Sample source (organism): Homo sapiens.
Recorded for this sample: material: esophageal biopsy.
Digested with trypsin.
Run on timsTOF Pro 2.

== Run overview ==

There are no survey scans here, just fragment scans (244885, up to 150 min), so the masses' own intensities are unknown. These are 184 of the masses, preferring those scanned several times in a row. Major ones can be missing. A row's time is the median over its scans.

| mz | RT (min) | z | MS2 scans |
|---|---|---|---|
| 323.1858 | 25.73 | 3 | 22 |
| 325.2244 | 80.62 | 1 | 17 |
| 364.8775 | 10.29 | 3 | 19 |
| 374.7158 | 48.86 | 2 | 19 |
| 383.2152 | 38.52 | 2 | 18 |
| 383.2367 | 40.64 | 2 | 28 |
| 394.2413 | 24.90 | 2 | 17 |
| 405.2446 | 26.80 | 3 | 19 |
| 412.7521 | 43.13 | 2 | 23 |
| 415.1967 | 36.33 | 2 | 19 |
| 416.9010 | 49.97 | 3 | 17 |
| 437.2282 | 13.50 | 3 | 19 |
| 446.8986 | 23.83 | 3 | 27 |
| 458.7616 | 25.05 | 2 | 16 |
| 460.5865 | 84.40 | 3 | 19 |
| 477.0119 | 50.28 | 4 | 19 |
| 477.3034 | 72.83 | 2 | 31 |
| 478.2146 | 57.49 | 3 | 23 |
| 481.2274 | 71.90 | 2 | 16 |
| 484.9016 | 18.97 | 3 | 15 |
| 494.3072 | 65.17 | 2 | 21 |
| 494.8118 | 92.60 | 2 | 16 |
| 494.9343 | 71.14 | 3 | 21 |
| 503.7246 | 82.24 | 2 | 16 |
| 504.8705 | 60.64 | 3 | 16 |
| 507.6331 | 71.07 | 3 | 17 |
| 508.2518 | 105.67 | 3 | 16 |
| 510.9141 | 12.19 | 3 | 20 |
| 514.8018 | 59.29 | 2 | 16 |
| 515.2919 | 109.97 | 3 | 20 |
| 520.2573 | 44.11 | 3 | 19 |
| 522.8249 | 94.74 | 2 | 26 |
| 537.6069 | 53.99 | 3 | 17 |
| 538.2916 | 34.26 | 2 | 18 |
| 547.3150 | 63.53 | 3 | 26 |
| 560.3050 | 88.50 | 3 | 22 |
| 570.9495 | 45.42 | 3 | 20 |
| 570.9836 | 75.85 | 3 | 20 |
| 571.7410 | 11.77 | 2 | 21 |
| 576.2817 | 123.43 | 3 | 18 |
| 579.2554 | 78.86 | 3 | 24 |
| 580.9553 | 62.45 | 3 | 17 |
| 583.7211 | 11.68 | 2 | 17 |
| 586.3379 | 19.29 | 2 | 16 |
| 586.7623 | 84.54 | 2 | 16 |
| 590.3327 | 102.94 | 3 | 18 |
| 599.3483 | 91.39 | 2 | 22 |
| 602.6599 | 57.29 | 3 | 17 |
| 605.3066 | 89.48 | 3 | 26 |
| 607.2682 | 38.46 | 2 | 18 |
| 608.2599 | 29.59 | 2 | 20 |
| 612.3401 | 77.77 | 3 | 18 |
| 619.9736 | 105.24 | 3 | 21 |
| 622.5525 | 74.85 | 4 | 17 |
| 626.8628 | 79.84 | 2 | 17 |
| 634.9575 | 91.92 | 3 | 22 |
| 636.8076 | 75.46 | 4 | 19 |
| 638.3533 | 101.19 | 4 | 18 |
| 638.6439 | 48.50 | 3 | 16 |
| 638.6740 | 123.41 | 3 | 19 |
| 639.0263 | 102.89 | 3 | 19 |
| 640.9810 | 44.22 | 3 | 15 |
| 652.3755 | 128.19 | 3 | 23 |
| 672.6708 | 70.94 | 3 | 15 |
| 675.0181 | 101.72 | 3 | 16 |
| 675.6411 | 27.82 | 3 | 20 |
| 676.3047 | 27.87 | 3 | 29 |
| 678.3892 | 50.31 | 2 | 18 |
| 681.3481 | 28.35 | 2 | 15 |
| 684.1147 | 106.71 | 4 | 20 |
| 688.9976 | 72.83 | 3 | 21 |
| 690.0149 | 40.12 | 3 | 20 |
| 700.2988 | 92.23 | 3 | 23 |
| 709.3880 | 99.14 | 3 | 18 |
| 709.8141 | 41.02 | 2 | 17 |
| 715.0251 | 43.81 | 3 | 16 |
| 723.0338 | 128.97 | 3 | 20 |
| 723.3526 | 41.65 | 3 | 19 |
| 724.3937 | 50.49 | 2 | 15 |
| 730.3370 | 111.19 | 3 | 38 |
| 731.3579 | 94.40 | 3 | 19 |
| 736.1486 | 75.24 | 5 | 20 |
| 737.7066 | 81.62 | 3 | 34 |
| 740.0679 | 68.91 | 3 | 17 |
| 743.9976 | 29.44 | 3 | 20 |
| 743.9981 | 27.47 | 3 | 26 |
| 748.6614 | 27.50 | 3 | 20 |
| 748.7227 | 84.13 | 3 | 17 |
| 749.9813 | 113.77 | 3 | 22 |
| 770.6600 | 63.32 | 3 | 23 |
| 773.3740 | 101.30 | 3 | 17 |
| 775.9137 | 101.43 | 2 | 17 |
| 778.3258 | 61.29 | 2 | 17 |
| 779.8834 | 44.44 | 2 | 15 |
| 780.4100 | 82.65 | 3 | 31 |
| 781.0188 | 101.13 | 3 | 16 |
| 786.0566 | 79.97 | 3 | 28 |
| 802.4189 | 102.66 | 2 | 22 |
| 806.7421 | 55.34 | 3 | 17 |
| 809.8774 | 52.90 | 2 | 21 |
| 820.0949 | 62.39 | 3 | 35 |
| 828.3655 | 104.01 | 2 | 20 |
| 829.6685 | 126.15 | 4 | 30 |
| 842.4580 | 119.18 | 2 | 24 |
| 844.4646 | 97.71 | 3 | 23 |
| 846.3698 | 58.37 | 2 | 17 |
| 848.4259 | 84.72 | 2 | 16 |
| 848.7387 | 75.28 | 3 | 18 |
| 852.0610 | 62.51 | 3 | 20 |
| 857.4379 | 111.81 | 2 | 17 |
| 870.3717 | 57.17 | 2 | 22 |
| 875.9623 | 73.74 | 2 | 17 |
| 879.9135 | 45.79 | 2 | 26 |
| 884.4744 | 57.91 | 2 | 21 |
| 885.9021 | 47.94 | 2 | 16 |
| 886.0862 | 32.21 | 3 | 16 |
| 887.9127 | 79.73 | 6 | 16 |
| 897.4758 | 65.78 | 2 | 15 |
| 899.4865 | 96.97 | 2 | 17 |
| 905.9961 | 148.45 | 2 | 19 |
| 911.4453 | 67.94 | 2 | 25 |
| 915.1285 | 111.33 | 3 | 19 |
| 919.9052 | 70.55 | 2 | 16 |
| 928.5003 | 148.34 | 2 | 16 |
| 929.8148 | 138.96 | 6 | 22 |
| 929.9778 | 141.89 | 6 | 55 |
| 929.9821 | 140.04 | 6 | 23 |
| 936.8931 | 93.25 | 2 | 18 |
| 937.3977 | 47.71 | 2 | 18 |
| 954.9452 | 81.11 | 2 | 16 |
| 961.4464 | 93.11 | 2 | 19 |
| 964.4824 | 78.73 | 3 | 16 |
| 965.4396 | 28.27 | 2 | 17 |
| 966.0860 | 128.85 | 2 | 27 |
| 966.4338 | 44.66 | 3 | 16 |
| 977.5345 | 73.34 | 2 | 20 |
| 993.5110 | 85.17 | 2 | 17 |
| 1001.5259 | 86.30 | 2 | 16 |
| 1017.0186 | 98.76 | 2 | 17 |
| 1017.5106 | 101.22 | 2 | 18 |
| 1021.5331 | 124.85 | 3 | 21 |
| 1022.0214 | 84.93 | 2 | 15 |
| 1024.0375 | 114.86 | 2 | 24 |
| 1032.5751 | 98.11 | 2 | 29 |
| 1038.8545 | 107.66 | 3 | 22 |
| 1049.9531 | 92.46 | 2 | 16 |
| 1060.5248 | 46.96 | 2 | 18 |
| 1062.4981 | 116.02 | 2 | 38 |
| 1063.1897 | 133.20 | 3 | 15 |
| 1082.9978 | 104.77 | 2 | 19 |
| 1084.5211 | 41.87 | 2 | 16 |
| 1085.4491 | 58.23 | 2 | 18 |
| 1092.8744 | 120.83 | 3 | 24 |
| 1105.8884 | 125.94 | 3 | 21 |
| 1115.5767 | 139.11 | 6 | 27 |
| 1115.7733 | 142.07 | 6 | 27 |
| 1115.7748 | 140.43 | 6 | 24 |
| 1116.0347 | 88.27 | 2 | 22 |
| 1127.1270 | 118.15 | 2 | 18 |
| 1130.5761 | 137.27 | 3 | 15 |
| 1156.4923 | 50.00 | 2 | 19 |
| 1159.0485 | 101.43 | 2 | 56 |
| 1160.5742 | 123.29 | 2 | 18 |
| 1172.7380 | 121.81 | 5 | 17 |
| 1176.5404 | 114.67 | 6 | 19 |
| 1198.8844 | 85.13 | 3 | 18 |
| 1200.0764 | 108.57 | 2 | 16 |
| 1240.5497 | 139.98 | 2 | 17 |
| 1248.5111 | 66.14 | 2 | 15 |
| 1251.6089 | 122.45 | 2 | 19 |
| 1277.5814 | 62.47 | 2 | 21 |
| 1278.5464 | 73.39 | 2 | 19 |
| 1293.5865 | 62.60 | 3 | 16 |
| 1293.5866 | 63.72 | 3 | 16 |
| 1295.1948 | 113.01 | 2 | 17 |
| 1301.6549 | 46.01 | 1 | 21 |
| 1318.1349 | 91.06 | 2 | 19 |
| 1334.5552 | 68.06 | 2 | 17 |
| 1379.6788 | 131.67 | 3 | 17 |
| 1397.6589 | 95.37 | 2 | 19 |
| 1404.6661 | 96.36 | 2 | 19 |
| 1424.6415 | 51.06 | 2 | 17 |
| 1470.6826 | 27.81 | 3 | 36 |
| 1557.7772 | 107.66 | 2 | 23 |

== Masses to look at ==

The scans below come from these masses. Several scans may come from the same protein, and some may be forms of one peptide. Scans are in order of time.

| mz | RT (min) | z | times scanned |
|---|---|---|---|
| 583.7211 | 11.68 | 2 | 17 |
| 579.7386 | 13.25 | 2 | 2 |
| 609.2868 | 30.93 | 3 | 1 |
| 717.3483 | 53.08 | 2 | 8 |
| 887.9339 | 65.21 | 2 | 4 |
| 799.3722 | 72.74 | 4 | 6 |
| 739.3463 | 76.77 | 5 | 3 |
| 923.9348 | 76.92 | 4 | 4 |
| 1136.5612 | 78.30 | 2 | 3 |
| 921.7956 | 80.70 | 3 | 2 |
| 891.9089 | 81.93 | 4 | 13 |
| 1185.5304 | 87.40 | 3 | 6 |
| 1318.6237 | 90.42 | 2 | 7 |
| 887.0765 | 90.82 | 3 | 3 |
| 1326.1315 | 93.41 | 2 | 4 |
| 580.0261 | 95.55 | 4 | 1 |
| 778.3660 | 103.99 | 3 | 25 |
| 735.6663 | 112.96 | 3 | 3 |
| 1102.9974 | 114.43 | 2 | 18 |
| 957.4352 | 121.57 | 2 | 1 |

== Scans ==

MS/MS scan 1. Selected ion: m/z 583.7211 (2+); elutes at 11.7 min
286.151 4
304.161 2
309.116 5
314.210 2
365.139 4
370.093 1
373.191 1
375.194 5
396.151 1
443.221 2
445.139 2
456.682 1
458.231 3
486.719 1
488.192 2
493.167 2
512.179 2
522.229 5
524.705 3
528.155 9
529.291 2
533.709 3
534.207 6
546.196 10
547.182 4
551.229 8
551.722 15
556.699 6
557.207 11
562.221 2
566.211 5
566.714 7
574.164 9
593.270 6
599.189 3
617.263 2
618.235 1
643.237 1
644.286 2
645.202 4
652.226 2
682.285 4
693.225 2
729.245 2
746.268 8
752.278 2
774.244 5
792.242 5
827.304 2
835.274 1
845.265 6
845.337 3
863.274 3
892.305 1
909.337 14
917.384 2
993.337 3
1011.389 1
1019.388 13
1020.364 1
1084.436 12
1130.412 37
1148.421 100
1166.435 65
Putative IDs: {"EQYEAM[+15.9949]AER, carrying an aluminium ion in place of three protons (+23.958 Da) at an undetermined site": "fairly high"}
Protein: Keratin, type I cytoskeletal 13 (KRT13, P13646) (or a close relative), a common contaminant
Peak identities: 304.161 y2 +ER; 375.194 y3 +A; 522.229 y4 +M[+15.9949]; 593.270 y5 +A; 746.268 y6 +E[+23.9581]; 909.337 y7 +Y; 574.164 b4; 645.202 b5 +A; 792.242 b6 +M[+15.9949]; 863.274 b7 +A; 286.151 y2-H2O; 458.231 y4-CH4SO; 729.245 y6-NH3; 892.305 y7-NH3; 1019.388 y8-H2O; 1020.364 y8-NH3; 774.244 b6-H2O; 845.265 b7-H2O; 551.722 parent-CH4SO++; 1166.435 parent

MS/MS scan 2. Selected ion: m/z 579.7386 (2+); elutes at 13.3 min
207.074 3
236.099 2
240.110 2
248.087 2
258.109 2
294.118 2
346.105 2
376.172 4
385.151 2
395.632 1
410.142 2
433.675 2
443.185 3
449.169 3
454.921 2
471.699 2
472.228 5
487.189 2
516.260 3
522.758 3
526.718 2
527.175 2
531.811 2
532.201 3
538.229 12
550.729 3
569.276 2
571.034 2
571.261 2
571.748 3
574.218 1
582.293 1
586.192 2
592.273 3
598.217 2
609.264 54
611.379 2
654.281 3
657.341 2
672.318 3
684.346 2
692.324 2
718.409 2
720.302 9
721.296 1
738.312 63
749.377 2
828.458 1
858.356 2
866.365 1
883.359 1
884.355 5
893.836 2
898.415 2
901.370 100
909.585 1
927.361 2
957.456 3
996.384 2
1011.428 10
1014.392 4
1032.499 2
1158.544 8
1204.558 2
Putative IDs: {"EQYEAM[+31.9898]AER": "fairly high"}
Protein: Keratin, type I cytoskeletal 13 (KRT13, P13646) (or a close relative), a common contaminant
Peak identities: 538.229 y4; 609.264 y5 +A; 738.312 y6 +E; 901.370 y7 +Y; 258.109 b2 +EQ; 720.302 y6-H2O; 883.359 y7-H2O; 884.355 y7-NH3; 1011.428 y8-H2O; 532.201 b4-H2O

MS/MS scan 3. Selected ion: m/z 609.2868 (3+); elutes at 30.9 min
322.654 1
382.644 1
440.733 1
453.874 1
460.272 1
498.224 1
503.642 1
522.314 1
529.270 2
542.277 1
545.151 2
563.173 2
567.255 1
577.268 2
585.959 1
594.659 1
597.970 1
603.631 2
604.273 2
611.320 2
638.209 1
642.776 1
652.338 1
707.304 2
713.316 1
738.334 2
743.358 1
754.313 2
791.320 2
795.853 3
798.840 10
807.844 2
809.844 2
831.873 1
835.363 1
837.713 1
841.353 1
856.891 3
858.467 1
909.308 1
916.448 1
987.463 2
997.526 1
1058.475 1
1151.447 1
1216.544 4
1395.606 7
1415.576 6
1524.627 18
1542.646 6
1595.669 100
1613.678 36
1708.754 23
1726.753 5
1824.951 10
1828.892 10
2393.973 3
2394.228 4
Putative IDs: {"VLAEMREQYEAMAER": "medium"}
Protein: Keratin, type I cytoskeletal 13 (KRT13, P13646) (or a close relative), a common contaminant, if the peptide is right
Peak identities: 577.268 y5; 707.304 y11++; 1542.646 y12 +E; 1613.678 y13 +A; 1395.606 y11-H2O; 1524.627 y12-H2O; 1595.669 y13-H2O; 798.840 y13-NH3++; 1708.754 y14-H2O

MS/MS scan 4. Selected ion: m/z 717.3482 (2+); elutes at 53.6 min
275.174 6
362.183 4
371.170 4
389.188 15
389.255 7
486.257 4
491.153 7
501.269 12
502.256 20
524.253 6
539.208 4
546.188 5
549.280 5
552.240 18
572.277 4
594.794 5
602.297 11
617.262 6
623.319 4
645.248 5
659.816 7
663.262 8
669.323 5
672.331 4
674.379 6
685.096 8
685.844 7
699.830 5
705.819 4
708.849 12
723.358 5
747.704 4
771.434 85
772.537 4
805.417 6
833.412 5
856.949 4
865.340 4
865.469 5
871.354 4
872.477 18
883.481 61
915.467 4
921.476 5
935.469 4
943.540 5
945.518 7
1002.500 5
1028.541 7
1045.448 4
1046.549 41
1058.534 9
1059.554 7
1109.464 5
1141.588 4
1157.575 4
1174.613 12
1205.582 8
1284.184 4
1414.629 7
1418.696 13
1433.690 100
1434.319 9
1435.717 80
Putative IDs: {"VEM[+15.9949]DATPGIDLTR": "high"}
Protein: Keratin, type I cytoskeletal 13 (KRT13, P13646) (or a close relative), a common contaminant
Peak identities: 389.255 y3 +LTR; 674.379 y6 +GID; 771.434 y7 +P; 872.477 y8 +T; 1058.534 y10 +DA; 1205.582 y11 +M[+15.9949]; 663.262 b6; 1045.448 b10; 1141.588 y11-CH4SO; 645.248 b6-H2O; 1433.690 parent

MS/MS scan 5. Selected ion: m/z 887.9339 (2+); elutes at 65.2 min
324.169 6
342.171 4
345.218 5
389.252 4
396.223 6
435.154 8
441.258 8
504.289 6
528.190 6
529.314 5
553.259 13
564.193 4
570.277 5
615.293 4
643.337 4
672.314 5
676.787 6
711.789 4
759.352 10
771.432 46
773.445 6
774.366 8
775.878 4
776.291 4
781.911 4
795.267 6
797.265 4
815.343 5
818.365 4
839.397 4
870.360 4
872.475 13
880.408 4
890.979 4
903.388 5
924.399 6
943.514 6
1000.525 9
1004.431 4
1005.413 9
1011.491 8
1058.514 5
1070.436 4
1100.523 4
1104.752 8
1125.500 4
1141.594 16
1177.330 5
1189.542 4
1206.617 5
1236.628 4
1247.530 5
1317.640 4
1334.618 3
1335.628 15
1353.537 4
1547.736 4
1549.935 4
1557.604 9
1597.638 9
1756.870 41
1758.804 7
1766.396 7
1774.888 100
Against scan 4, this peptide measures about 341.17 Da heavier. The peaks in common include that scan's y3, y7 and y8. Shifted by that mass: scan 4's b6 to 1004.431 (b9 here).
Putative IDs: {"QVNVEM[+15.9949]DATPGIDLTR": "high"}
Protein: Keratin, type I cytoskeletal 13 (KRT13, P13646) (or a close relative), a common contaminant
Peak identities: 389.252 y3 +LTR; 771.432 y7; 872.475 y8 +T; 943.514 y9 +A; 1334.618 y12 +EM[+15.9949]D; 1547.736 y14 +NV; 774.366 y14++; 342.171 b3 +QVN; 570.277 b5 +VE; 903.388 b8 +M[+15.9949]DA; 1004.431 b9 +T; 324.169 b3-H2O; 553.259 b5-NH3; 435.154 internal-M[+15.9949]DAT

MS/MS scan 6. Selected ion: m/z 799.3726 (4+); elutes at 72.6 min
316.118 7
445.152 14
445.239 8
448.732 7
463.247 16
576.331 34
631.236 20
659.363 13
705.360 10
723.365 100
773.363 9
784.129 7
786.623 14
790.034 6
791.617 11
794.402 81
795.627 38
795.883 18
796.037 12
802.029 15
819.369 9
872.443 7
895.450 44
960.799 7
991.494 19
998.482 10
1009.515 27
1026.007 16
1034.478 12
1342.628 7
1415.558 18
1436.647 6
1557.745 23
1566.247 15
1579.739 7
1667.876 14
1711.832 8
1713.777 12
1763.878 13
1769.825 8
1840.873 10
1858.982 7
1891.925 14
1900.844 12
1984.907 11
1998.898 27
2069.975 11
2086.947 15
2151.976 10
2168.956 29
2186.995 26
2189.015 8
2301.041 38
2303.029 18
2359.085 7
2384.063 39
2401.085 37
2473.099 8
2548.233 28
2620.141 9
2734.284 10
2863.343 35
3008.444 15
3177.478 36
Putative IDs: {"DAEEWFHTKSAELN[-17.0265]KEVSTNTAM[+15.9949]IQTSK": "very low", "DAEEWFHTKSAELNKEVSTN[-17.0265]TAM[+15.9949]IQTSK": "very low"}
Protein: Keratin, type I cytoskeletal 13 (KRT13, P13646) (or a close relative), a common contaminant, if the peptide is right
Peak identities (first sequence): 463.247 y4; 576.331 y5 +I; 723.365 y6 +M[+15.9949]; 794.402 y7 +A; 895.450 y8 +T; 1009.515 y9 +N; 1763.878 y16; 1026.007 y19++ +SAE; 3008.444 y26; 316.118 b3 +DAE; 445.152 b4 +E; 631.236 b5 +W; 1769.825 b15; 2401.085 b21; 445.239 y4-H2O; 705.360 y6-H2O; 991.494 y9-H2O; 1034.478 b18-NH3++; 2168.956 b19-NH3; 2384.063 b21-NH3

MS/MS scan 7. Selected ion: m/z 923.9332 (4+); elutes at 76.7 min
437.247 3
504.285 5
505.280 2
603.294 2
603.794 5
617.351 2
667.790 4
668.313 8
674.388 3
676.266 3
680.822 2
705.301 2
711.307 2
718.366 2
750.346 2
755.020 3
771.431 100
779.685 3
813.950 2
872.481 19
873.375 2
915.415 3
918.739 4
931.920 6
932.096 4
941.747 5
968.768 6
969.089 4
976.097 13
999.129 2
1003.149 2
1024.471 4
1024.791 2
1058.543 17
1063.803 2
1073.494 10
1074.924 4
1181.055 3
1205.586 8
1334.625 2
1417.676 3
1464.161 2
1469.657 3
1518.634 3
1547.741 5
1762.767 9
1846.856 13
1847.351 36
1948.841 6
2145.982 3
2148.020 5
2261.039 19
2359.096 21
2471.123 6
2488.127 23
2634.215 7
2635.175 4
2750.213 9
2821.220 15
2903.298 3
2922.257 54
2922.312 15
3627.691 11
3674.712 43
Putative IDs: {"KNHEEEM[+31.9898]KEFSNQVVGQVNVEM[+15.9949]DATPGIDLTR": "very low"}
Protein: Keratin, type I cytoskeletal 13 (KRT13, P13646) (or a close relative), a common contaminant, if the peptide is right
Peak identities: 504.285 y4; 617.351 y5 +I; 674.388 y6 +G; 771.431 y7 +P; 872.481 y8 +T; 1058.543 y10 +DA; 1205.586 y11 +M[+15.9949]; 603.294 y11++; 1334.625 y12 +E; 1547.741 y14 +NV; 667.790 b10++; 711.307 b11++ +S; 1762.767 b14 +NQV; 2145.982 b18; 1073.494 b18++; 2359.096 b20 +NV; 2488.127 b21 +E; 2635.175 b22 +M[+15.9949]; 2750.213 b23 +D; 2821.220 b24 +A; 2922.312 b25 +T; 1063.803 b28+++ +PGI; 1518.634 b12-NH3; 873.375 b14-NH3++; 2471.123 b21-NH3; 1846.856 parent++; 1847.351 parent++ isotope

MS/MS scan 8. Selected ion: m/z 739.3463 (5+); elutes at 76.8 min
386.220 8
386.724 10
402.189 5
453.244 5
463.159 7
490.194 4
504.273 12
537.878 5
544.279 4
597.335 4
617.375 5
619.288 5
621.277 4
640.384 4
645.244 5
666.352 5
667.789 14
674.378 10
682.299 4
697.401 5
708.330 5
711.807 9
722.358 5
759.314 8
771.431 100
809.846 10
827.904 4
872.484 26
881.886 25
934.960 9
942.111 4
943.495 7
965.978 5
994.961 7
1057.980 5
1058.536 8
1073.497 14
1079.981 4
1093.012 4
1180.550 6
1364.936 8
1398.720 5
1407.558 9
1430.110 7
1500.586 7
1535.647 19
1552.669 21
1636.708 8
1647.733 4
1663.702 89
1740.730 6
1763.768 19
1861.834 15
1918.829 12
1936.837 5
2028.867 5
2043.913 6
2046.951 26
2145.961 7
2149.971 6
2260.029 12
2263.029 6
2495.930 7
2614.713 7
Putative IDs: {"KNHEEEM[+31.9898]KEFSNQVVGQVNVEM[+15.9949]DATPGIDLTR": "very low"}
Protein: Keratin, type I cytoskeletal 13 (KRT13, P13646) (or a close relative), a common contaminant, if the peptide is right
Peak identities: 504.273 y4; 674.378 y6 +GI; 771.431 y7 +P; 386.220 y7++; 872.484 y8 +T; 1058.536 y10 +DA; 965.978 y18++; 667.789 b10++; 1535.647 b12 +SN; 1663.702 b13 +Q; 881.886 b14++ +V; 1861.834 b15 +V; 621.277 b15+++; 1918.829 b16 +G; 2046.951 b17 +Q; 2145.961 b18 +V; 1073.497 b18++; 2260.029 b19 +N; 759.314 b12-H2O++; 490.194 internal-NVEM[+15.9949]

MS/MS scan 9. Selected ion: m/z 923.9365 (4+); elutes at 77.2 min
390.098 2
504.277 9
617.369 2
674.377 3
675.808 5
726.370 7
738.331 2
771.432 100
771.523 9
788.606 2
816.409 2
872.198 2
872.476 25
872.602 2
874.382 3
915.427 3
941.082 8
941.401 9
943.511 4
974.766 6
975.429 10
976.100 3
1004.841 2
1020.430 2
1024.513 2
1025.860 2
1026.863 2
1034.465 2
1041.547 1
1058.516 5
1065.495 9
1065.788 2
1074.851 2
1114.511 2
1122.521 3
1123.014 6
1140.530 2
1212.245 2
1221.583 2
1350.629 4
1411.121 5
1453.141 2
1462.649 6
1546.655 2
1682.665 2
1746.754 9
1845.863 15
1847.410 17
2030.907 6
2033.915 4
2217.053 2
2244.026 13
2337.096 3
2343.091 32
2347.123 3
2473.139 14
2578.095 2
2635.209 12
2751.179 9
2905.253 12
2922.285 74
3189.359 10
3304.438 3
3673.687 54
Putative IDs: {"KNHEEEM[+15.9949]KEFSNQVVGQVNVEM[+31.9898]DATPGIDLTR": "very low"}
Protein: Keratin, type I cytoskeletal 13 (KRT13, P13646) (or a close relative), a common contaminant, if the peptide is right
Peak identities: 504.277 y4; 617.369 y5 +I; 674.377 y6 +G; 771.432 y7 +P; 872.476 y8 +T; 943.511 y9 +A; 1221.583 y11 +M[+31.9898]D; 1350.629 y12 +E; 675.808 y12++; 1746.754 b14; 1845.863 b15 +V; 2030.907 b17 +GQ; 1065.495 b18++ +V; 2244.026 b19 +N; 1122.521 b19++; 2343.091 b20 +V; 2635.209 b22 +EM[+31.9898]; 1411.121 b24++ +DA; 941.082 b24+++; 2922.285 b25 +T; 974.766 b25+++; 3304.438 b29; 915.427 y17-H2O++; 2905.253 b25-NH3; 1453.141 b25-NH3++; 1123.014 b19++ isotope

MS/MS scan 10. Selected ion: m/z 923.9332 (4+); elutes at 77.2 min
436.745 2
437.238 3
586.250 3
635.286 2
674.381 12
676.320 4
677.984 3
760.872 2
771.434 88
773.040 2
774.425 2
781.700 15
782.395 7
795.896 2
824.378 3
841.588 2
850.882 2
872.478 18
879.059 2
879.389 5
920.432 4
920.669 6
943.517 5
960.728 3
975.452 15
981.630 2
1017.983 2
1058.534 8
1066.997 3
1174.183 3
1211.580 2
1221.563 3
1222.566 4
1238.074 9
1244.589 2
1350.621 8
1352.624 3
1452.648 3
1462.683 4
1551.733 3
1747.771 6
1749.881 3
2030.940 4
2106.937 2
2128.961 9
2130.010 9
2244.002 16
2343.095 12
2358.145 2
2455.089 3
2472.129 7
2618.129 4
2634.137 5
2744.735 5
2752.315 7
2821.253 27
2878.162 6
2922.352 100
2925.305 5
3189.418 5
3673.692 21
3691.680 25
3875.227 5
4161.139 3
Putative IDs: {"KNHEEEM[+15.9949]KEFSNQVVGQVNVEM[+31.9898]DATPGIDLTR": "very low"}
Protein: Keratin, type I cytoskeletal 13 (KRT13, P13646) (or a close relative), a common contaminant, if the peptide is right
Peak identities: 674.381 y6; 771.434 y7 +P; 872.478 y8 +T; 436.745 y8++; 943.517 y9 +A; 1058.534 y10 +D; 1221.563 y11 +M[+31.9898]; 1350.621 y12 +E; 586.250 b9++; 2030.940 b17; 2130.010 b18 +V; 2244.002 b19 +N; 2343.095 b20 +V; 781.700 b20+++; 2472.129 b21 +E; 879.059 b22+++ +M[+31.9898]; 2821.253 b24 +DA; 3189.418 b28; 2358.145 y22-NH3; 2455.089 b21-NH3; 2618.129 b22-NH3; 1452.648 b25-H2O++; 879.389 b22+++ isotope; 1222.566 y11 isotope

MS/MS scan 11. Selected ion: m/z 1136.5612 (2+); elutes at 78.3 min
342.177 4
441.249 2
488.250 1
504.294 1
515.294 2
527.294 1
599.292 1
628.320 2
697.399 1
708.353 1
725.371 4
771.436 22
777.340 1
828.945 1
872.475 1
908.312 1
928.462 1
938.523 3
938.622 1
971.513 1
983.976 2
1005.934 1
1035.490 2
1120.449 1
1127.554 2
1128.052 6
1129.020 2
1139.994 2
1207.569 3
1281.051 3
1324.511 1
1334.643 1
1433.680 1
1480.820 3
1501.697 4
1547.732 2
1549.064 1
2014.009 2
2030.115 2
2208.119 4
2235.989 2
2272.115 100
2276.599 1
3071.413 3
Against scan 5, the neutral mass is about 497.25 Da heavier. Shared peaks include that scan's y7, y8, y12 and y14. Shifted by that mass: that scan's b9 to 1501.697 (b14 here).
Putative IDs: {"NQVVGQVNVEM[+15.9949]DATPGIDLTR": "fairly high"}
Protein: Keratin, type I cytoskeletal 13 (KRT13, P13646) (or a close relative), a common contaminant
Peak identities: 771.436 y7; 872.475 y8 +T; 1334.643 y12; 1433.680 y13 +V; 1547.732 y14 +N; 342.177 b3 +NQV; 441.249 b4 +V; 938.523 b9; 1501.697 b14; 708.353 y13-H2O++; 1127.554 parent-H2O++; 1128.052 parent-NH3++; 2272.115 parent

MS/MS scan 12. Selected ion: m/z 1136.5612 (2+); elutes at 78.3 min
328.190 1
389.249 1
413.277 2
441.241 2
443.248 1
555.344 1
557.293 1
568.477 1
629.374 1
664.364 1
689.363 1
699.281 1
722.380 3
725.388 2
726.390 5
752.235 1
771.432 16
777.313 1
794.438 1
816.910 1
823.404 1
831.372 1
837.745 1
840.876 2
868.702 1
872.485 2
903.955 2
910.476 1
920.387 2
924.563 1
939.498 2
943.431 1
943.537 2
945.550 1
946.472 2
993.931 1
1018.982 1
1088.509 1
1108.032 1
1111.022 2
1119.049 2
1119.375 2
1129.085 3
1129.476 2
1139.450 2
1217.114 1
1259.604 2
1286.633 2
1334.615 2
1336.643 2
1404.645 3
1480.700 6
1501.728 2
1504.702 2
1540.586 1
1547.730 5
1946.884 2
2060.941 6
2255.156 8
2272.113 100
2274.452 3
The same precursor as scan 11 and at about the same time. Shared peaks include that scan's b4, y7, y8, y12 and y14.
Putative IDs: {"NQVVGQVNVEM[+15.9949]DATPGIDLTR": "fairly high"}
Protein: Keratin, type I cytoskeletal 13 (KRT13, P13646) (or a close relative), a common contaminant
Peak identities: 389.249 y3 +LTR; 771.432 y7; 872.485 y8 +T; 1334.615 y12; 1547.730 y14 +NV; 441.241 b4; 725.388 b7 +GQV; 1336.643 b13-CH4SO; 2272.113 parent

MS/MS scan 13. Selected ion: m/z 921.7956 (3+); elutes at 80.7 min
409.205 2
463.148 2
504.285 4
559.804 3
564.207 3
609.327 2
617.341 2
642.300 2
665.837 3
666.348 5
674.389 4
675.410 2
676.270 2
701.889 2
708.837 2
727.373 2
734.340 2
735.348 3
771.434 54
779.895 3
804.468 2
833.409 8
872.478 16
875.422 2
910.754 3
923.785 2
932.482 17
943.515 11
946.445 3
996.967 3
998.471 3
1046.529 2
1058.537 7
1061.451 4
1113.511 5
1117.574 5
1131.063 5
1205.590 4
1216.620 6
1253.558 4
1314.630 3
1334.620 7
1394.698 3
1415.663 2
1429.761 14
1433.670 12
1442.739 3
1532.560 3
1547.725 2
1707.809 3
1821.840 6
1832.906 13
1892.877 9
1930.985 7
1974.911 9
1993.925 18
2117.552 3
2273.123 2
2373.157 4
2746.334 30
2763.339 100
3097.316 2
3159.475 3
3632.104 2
Compared with scan 11, this peptide measures about 491.26 Da heavier. Recurring here: that scan's y7, y8, y12, y13 and y14. Shifted by that mass: that scan's b9 to 1429.761 (b13 here).
Putative IDs: {"KEFSNQVVGQVNVEM[+15.9949]DATPGIDLTR": "high"}
Protein: Keratin, type I cytoskeletal 13 (KRT13, P13646) (or a close relative), a common contaminant
Peak identities: 504.285 y4; 674.389 y6 +GI; 771.434 y7 +P; 872.478 y8 +T; 943.515 y9 +A; 1058.537 y10 +D; 1205.590 y11 +M[+15.9949]; 1334.620 y12 +E; 1433.670 y13 +V; 1547.725 y14 +N; 1930.985 y18; 734.340 b6; 833.409 b7 +V; 932.482 b8 +V; 1117.574 b10 +GQ; 1216.620 b11 +V; 665.837 b12++ +N; 1429.761 b13 +V; 779.895 b14++ +E; 946.445 b17++ +M[+15.9949]DA; 996.967 b18++ +T; 1415.663 y13-H2O; 708.837 y13-NH3++; 1974.911 b18-H2O; 2763.339 parent; 463.148 internal-EM[+15.9949]DA

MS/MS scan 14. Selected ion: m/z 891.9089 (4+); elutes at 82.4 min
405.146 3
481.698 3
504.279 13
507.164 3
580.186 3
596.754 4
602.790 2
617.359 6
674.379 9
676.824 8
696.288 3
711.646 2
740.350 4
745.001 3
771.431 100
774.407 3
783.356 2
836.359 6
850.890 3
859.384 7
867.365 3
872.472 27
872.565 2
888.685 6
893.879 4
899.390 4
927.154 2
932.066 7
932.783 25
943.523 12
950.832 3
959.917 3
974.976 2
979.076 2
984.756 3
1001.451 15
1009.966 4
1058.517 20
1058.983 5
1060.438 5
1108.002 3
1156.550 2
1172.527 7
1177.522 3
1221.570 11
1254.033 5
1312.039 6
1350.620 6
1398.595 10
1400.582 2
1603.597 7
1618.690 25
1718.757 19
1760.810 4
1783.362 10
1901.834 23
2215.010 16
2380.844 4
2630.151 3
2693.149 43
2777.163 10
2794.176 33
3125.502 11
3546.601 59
Putative IDs: {"NHEEEM[+15.9949]KEFSNQVVGQVNVEM[+31.9898]DATPGIDLTR": "very low"}
Protein: Keratin, type I cytoskeletal 13 (KRT13, P13646) (or a close relative), a common contaminant, if the peptide is right
Peak identities: 504.279 y4; 617.359 y5 +I; 674.379 y6 +G; 771.431 y7 +P; 872.472 y8 +T; 943.523 y9 +A; 1221.570 y11 +M[+31.9898]D; 1350.620 y12 +E; 696.288 b11++; 1618.690 b13 +QV; 859.384 b14++ +V; 1001.451 b17++ +GQV; 2215.010 b19 +NV; 1108.002 b19++; 1172.527 b20++ +E; 1254.033 b21++ +M[+31.9898]; 836.359 b21+++; 2693.149 b23 +DA; 2794.176 b24 +T; 932.066 b24+++; 602.790 y11-NH3++; 2777.163 b24-NH3

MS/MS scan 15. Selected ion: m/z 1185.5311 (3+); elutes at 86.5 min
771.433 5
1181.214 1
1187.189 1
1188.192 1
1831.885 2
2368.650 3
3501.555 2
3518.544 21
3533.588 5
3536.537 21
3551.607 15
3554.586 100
Putative IDs: {"NHEEEMKEFSNQVVGQVNVEM[+15.9949]DATPGIDLTR + a sodium ion in place of a proton (+21.982 Da) (site open)": "very low"}
Protein: Keratin, type I cytoskeletal 13 (KRT13, P13646) (or a close relative), a common contaminant, if the peptide is right
Peak identities: 771.433 y7; 1831.885 y17

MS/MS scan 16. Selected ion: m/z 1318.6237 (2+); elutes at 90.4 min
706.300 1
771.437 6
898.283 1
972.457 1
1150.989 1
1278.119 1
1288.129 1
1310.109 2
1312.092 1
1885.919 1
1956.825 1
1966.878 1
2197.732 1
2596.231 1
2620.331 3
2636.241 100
Putative IDs: {"EFSN[+0.9840]QVVGQVNVEM[+15.9949]DATPGIDLTR": "low", "EFSNQ[+0.9840]VVGQVNVEM[+15.9949]DATPGIDLTR": "very low"}
Protein: Keratin, type I cytoskeletal 13 (KRT13, P13646) (or a close relative), a common contaminant, if the peptide is right
Peak identities (first sequence): 771.437 y7; 706.300 b6; 972.457 b9-H2O; 1310.109 parent-NH3++; 2636.241 parent

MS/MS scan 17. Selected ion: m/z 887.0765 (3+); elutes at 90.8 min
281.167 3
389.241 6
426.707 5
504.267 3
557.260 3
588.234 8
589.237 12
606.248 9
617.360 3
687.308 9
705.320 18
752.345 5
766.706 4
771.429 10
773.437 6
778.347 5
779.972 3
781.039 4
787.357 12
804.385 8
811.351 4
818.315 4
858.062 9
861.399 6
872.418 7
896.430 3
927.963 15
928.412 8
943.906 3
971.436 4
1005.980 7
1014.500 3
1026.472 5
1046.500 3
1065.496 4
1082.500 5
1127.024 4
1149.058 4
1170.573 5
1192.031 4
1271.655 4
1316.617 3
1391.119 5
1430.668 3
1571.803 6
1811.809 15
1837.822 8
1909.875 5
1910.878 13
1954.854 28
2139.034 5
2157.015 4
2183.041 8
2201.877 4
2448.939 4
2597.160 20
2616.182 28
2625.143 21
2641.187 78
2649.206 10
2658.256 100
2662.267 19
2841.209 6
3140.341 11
Putative IDs: {"EFSNQVVGQVNVEM[+15.9949]DATPGIDLTR, carrying an aluminium ion in place of three protons (+23.958 Da) at an undetermined site": "low"}
Protein: Keratin, type I cytoskeletal 13 (KRT13, P13646) (or a close relative), a common contaminant, if the peptide is right
Peak identities: 389.241 y3 +LTR; 504.267 y4 +D; 617.360 y5 +I; 771.429 y7 +PG; 1082.500 y10 +D[+23.9581]AT; 928.412 y17++; 1192.031 y22++; 606.248 b5; 705.320 b6 +V; 804.385 b7 +V; 861.399 b8 +G; 1430.668 b13; 1065.496 y10-NH3; 1837.822 y17-H2O; 588.234 b5-H2O; 687.308 b6-H2O; 787.357 b7-NH3; 971.436 b9-H2O

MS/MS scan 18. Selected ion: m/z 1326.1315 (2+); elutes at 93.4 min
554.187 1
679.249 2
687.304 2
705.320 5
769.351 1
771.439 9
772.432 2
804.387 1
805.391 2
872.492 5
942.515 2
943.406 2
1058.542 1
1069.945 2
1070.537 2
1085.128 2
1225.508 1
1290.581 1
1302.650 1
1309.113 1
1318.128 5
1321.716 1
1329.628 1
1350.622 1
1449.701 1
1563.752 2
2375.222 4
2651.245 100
Putative IDs: {"EFSNQVVGQVNVEM[+31.9898]DATPGIDLTR": "low"}
Protein: Keratin, type I cytoskeletal 13 (KRT13, P13646) (or a close relative), a common contaminant, if the peptide is right
Peak identities: 771.439 y7; 872.492 y8 +T; 1058.542 y10 +DA; 1350.622 y12 +EM[+31.9898]; 1449.701 y13 +V; 1563.752 y14 +N; 705.320 b6; 804.387 b7 +V; 687.304 b6-H2O; 1070.537 b10-H2O

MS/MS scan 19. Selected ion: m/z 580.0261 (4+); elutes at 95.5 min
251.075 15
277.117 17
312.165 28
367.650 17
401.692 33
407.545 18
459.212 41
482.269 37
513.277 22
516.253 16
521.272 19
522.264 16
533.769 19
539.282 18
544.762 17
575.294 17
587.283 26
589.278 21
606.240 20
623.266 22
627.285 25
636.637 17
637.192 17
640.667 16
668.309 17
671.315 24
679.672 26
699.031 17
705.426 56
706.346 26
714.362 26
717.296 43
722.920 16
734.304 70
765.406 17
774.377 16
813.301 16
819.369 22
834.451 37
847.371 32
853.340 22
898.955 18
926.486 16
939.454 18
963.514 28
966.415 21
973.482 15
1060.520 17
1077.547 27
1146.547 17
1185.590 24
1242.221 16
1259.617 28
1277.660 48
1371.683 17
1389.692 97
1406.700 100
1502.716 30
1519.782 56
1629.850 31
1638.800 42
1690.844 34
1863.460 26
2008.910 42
Putative IDs: {"TDLEM[+15.9949]QIESLNEELAYM[+15.9949]KK": "low"}
Protein: Keratin, type I cytoskeletal 13 (KRT13, P13646) (or a close relative), a common contaminant, if the peptide is right
Peak identities: 459.212 b4; 606.240 b5 +M[+15.9949]; 734.304 b6 +Q; 847.371 b7 +I; 705.426 y6-CH4SO; 963.514 y8-CH4SO

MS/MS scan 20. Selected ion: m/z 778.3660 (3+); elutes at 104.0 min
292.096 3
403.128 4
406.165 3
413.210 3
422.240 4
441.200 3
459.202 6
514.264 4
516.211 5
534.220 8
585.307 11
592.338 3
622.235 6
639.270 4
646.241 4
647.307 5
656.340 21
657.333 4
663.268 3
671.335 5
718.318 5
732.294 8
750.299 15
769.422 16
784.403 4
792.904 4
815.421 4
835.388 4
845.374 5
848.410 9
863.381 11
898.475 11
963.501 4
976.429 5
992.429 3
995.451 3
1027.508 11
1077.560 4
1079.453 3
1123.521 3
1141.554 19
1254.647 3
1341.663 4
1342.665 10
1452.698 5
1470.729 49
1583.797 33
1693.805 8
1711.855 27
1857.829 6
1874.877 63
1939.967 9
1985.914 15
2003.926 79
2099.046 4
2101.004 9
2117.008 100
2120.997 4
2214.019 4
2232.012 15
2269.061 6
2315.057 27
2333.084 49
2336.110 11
Putative IDs: {"TDLEM[+31.9898]QIESLNEELAYM[+15.9949]KK": "fairly high"}
Protein: Keratin, type I cytoskeletal 13 (KRT13, P13646) (or a close relative), a common contaminant
Peak identities: 422.240 y3 +M[+15.9949]KK; 585.307 y4 +Y; 656.340 y5 +A; 769.422 y6 +L; 898.475 y7 +E; 1027.508 y8 +E; 514.264 y8++; 1141.554 y9 +N; 1254.647 y10 +L; 1341.663 y11 +S; 671.335 y11++; 1470.729 y12 +E; 1583.797 y13 +I; 1711.855 y14 +Q; 1874.877 y15 +M[+31.9898]; 2003.926 y16 +E; 2117.008 y17 +L; 2232.012 y18 +D; 459.202 b4; 622.235 b5 +M[+31.9898]; 750.299 b6 +Q; 863.381 b7 +I; 992.429 b8 +E; 1079.453 b9 +S; 1077.560 y9-CH4SO; 1452.698 y12-H2O; 1857.829 y15-NH3; 1985.914 y16-H2O; 2214.019 y18-H2O; 441.200 b4-H2O; 732.294 b6-H2O; 845.374 b7-H2O; 835.388 a7; 2333.084 parent; 292.096 internal-M[+31.9898]Q; 406.165 internal-LEM[+31.9898]; 534.220 internal-LEM[+31.9898]Q

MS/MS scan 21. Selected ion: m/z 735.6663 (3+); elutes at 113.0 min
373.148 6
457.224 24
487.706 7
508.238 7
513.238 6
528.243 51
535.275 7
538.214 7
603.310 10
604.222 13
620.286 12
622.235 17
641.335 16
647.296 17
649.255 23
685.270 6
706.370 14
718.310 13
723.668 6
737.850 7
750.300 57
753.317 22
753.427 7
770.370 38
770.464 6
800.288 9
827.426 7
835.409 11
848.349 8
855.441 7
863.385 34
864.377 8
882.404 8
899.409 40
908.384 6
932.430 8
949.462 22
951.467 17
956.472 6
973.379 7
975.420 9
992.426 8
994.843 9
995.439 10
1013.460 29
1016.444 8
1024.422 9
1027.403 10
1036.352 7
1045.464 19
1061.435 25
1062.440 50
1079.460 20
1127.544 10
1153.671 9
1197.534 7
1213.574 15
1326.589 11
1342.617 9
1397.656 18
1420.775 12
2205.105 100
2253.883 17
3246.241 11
Relative to scan 20, the neutral mass is about 128.10 Da lighter. Recurring here: that scan's b5, b6, b7, b8 and b9. Moved by the same mass: scan 20's y5 to 528.243 (y4 here), y6 to 641.335 (y5 here), y7 to 770.370 (y6 here), y8 to 899.409 (y7 here), y9 to 1013.460 (y8 here).
Putative IDs: {"TDLEM[+31.9898]QIESLNEELAYM[+15.9949]K": "fairly high"}
Protein: Keratin, type I cytoskeletal 13 (KRT13, P13646) (or a close relative), a common contaminant
Peak identities: 528.243 y4; 641.335 y5 +L; 770.370 y6 +E; 899.409 y7 +E; 1013.460 y8 +N; 1213.574 y10 +SL; 1342.617 y11 +E; 622.235 b5; 750.300 b6 +Q; 863.385 b7 +I; 992.426 b8 +E; 1079.460 b9 +S; 882.404 y7-NH3; 949.462 y8-CH4SO; 995.439 y8-H2O; 604.222 b5-H2O; 1061.435 b9-H2O; 1062.440 b9-NH3

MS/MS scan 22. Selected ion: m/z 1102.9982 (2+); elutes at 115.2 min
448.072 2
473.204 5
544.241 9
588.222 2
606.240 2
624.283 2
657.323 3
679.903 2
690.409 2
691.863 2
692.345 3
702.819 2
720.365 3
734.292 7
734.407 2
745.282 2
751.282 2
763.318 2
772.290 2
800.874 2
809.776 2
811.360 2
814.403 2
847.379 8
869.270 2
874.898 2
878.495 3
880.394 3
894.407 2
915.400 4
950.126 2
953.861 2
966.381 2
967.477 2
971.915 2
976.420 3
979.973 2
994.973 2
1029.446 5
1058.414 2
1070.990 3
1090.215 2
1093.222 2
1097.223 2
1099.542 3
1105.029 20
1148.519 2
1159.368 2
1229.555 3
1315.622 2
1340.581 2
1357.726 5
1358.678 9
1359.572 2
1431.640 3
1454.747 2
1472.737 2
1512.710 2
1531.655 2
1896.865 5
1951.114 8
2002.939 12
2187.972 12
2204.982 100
Putative IDs: {"TDLEM[+15.9949]QIESLNEELAYM[+31.9898]K": "fairly high"}
Protein: Keratin, type I cytoskeletal 13 (KRT13, P13646) (or a close relative), a common contaminant
Peak identities: 473.204 y3 +YM[+31.9898]K; 544.241 y4 +A; 657.323 y5 +L; 915.400 y7 +EE; 1029.446 y8 +N; 1229.555 y10 +SL; 994.973 y16++; 606.240 b5; 734.292 b6 +Q; 847.379 b7 +I; 976.420 b8 +E; 1340.581 y11-H2O; 588.222 b5-H2O; 1531.655 b13-NH3; 1070.990 parent-CH4SO++; 2204.982 parent

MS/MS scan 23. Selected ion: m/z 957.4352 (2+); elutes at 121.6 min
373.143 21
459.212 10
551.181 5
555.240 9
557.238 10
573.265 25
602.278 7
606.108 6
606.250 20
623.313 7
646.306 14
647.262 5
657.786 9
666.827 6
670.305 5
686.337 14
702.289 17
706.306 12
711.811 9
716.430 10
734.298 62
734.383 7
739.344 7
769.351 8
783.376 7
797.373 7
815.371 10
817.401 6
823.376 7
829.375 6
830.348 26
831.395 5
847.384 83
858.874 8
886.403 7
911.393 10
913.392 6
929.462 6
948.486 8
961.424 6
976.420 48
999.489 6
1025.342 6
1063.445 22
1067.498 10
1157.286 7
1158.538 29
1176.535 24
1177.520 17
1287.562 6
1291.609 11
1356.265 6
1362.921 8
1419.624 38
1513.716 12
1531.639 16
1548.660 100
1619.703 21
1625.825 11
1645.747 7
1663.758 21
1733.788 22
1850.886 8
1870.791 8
Relative to scan 22, the neutral mass is about 291.13 Da lighter. Recurring here: that scan's b5, b6, b7 and b8.
Putative IDs: {"TDLEM[+15.9949]QIESLNEELAY": "high"}
Protein: Keratin, type I cytoskeletal 13 (KRT13, P13646) (or a close relative), a common contaminant
Peak identities: 1067.498 y9; 459.212 b4; 606.250 b5 +M[+15.9949]; 734.298 b6 +Q; 847.384 b7 +I; 976.420 b8 +E; 1063.445 b9 +S; 1176.535 b10 +L; 1419.624 b12 +NE; 1548.660 b13 +E; 1291.609 y11-NH3; 670.305 b6-CH4SO; 829.375 b7-H2O; 830.348 b7-NH3; 1158.538 b10-H2O; 1531.639 b13-NH3; 706.306 a6

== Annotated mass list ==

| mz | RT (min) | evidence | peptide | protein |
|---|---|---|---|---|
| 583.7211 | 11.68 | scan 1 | EQYEAM[+15.9949]AER and an aluminium ion in place of three protons (+23.958 Da), position not fixed by the fragments | KRT13 (or a close relative), a contaminant |
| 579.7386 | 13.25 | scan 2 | EQYEAM[+31.9898]AER | KRT13 (or a close relative), a contaminant |
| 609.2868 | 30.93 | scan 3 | VLAEMREQYEAMAER (uncertain) | KRT13 (or a close relative), a contaminant, if the peptide is right |
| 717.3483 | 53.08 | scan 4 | VEM[+15.9949]DATPGIDLTR | KRT13 (or a close relative), a contaminant |
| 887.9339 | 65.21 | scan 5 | QVNVEM[+15.9949]DATPGIDLTR | KRT13 (or a close relative), a contaminant |
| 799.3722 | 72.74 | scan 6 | DAEEWFHTKSAELN[-17.0265]KEVSTNTAM[+15.9949]IQTSK (only a guess) | KRT13 (or a close relative), a contaminant, if the peptide is right |
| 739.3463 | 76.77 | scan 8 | KNHEEEM[+31.9898]KEFSNQVVGQVNVEM[+15.9949]DATPGIDLTR (only a guess) | KRT13 (or a close relative), a contaminant, if the peptide is right |
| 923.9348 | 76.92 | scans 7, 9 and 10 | KNHEEEM[+15.9949]KEFSNQVVGQVNVEM[+31.9898]DATPGIDLTR (only a guess) | KRT13 (or a close relative), a contaminant, if the peptide is right |
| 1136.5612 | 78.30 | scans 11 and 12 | NQVVGQVNVEM[+15.9949]DATPGIDLTR | KRT13 (or a close relative), a contaminant |
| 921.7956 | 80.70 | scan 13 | KEFSNQVVGQVNVEM[+15.9949]DATPGIDLTR | KRT13 (or a close relative), a contaminant |
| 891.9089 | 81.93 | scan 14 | NHEEEM[+15.9949]KEFSNQVVGQVNVEM[+31.9898]DATPGIDLTR (only a guess) | KRT13 (or a close relative), a contaminant, if the peptide is right |
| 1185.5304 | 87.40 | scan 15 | NHEEEMKEFSNQVVGQVNVEM[+15.9949]DATPGIDLTR with a sodium ion in place of a proton (+21.982 Da) (unlocalised) (only a guess) | KRT13 (or a close relative), a contaminant, if the peptide is right |
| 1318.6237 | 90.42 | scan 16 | EFSN[+0.9840]QVVGQVNVEM[+15.9949]DATPGIDLTR (only a guess) | KRT13 (or a close relative), a contaminant, if the peptide is right |
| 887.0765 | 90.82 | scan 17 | EFSNQVVGQVNVEM[+15.9949]DATPGIDLTR, carrying an aluminium ion in place of three protons (+23.958 Da) at an undetermined site (only a guess) | KRT13 (or a close relative), a contaminant, if the peptide is right |
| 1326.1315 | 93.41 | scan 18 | EFSNQVVGQVNVEM[+31.9898]DATPGIDLTR (only a guess) | KRT13 (or a close relative), a contaminant, if the peptide is right |
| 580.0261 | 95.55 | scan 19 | TDLEM[+15.9949]QIESLNEELAYM[+15.9949]KK (uncertain) | KRT13 (or a close relative), a contaminant, if the peptide is right |
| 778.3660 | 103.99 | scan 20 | TDLEM[+31.9898]QIESLNEELAYM[+15.9949]KK | KRT13 (or a close relative), a contaminant |
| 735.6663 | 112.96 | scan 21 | TDLEM[+31.9898]QIESLNEELAYM[+15.9949]K | KRT13 (or a close relative), a contaminant |
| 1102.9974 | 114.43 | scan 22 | TDLEM[+15.9949]QIESLNEELAYM[+31.9898]K | KRT13 (or a close relative), a contaminant |
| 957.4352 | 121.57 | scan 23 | TDLEM[+15.9949]QIESLNEELAY | KRT13 (or a close relative), a contaminant |

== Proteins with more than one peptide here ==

- Scans 1, 2, 4, 5, 11, 12, 13, 20, 21, 22 and 23: 8 peptides of Keratin, type I cytoskeletal 13 (KRT13, P13646), a common contaminant. These scans cover residues 223-241, 248-272 and 279-287 of its 458 residues. 3 of the peptides could also come from a close relative. Scans 3, 6, 7, 8, 9, 10, 14, 15, 16, 17, 18 and 19 may belong here too.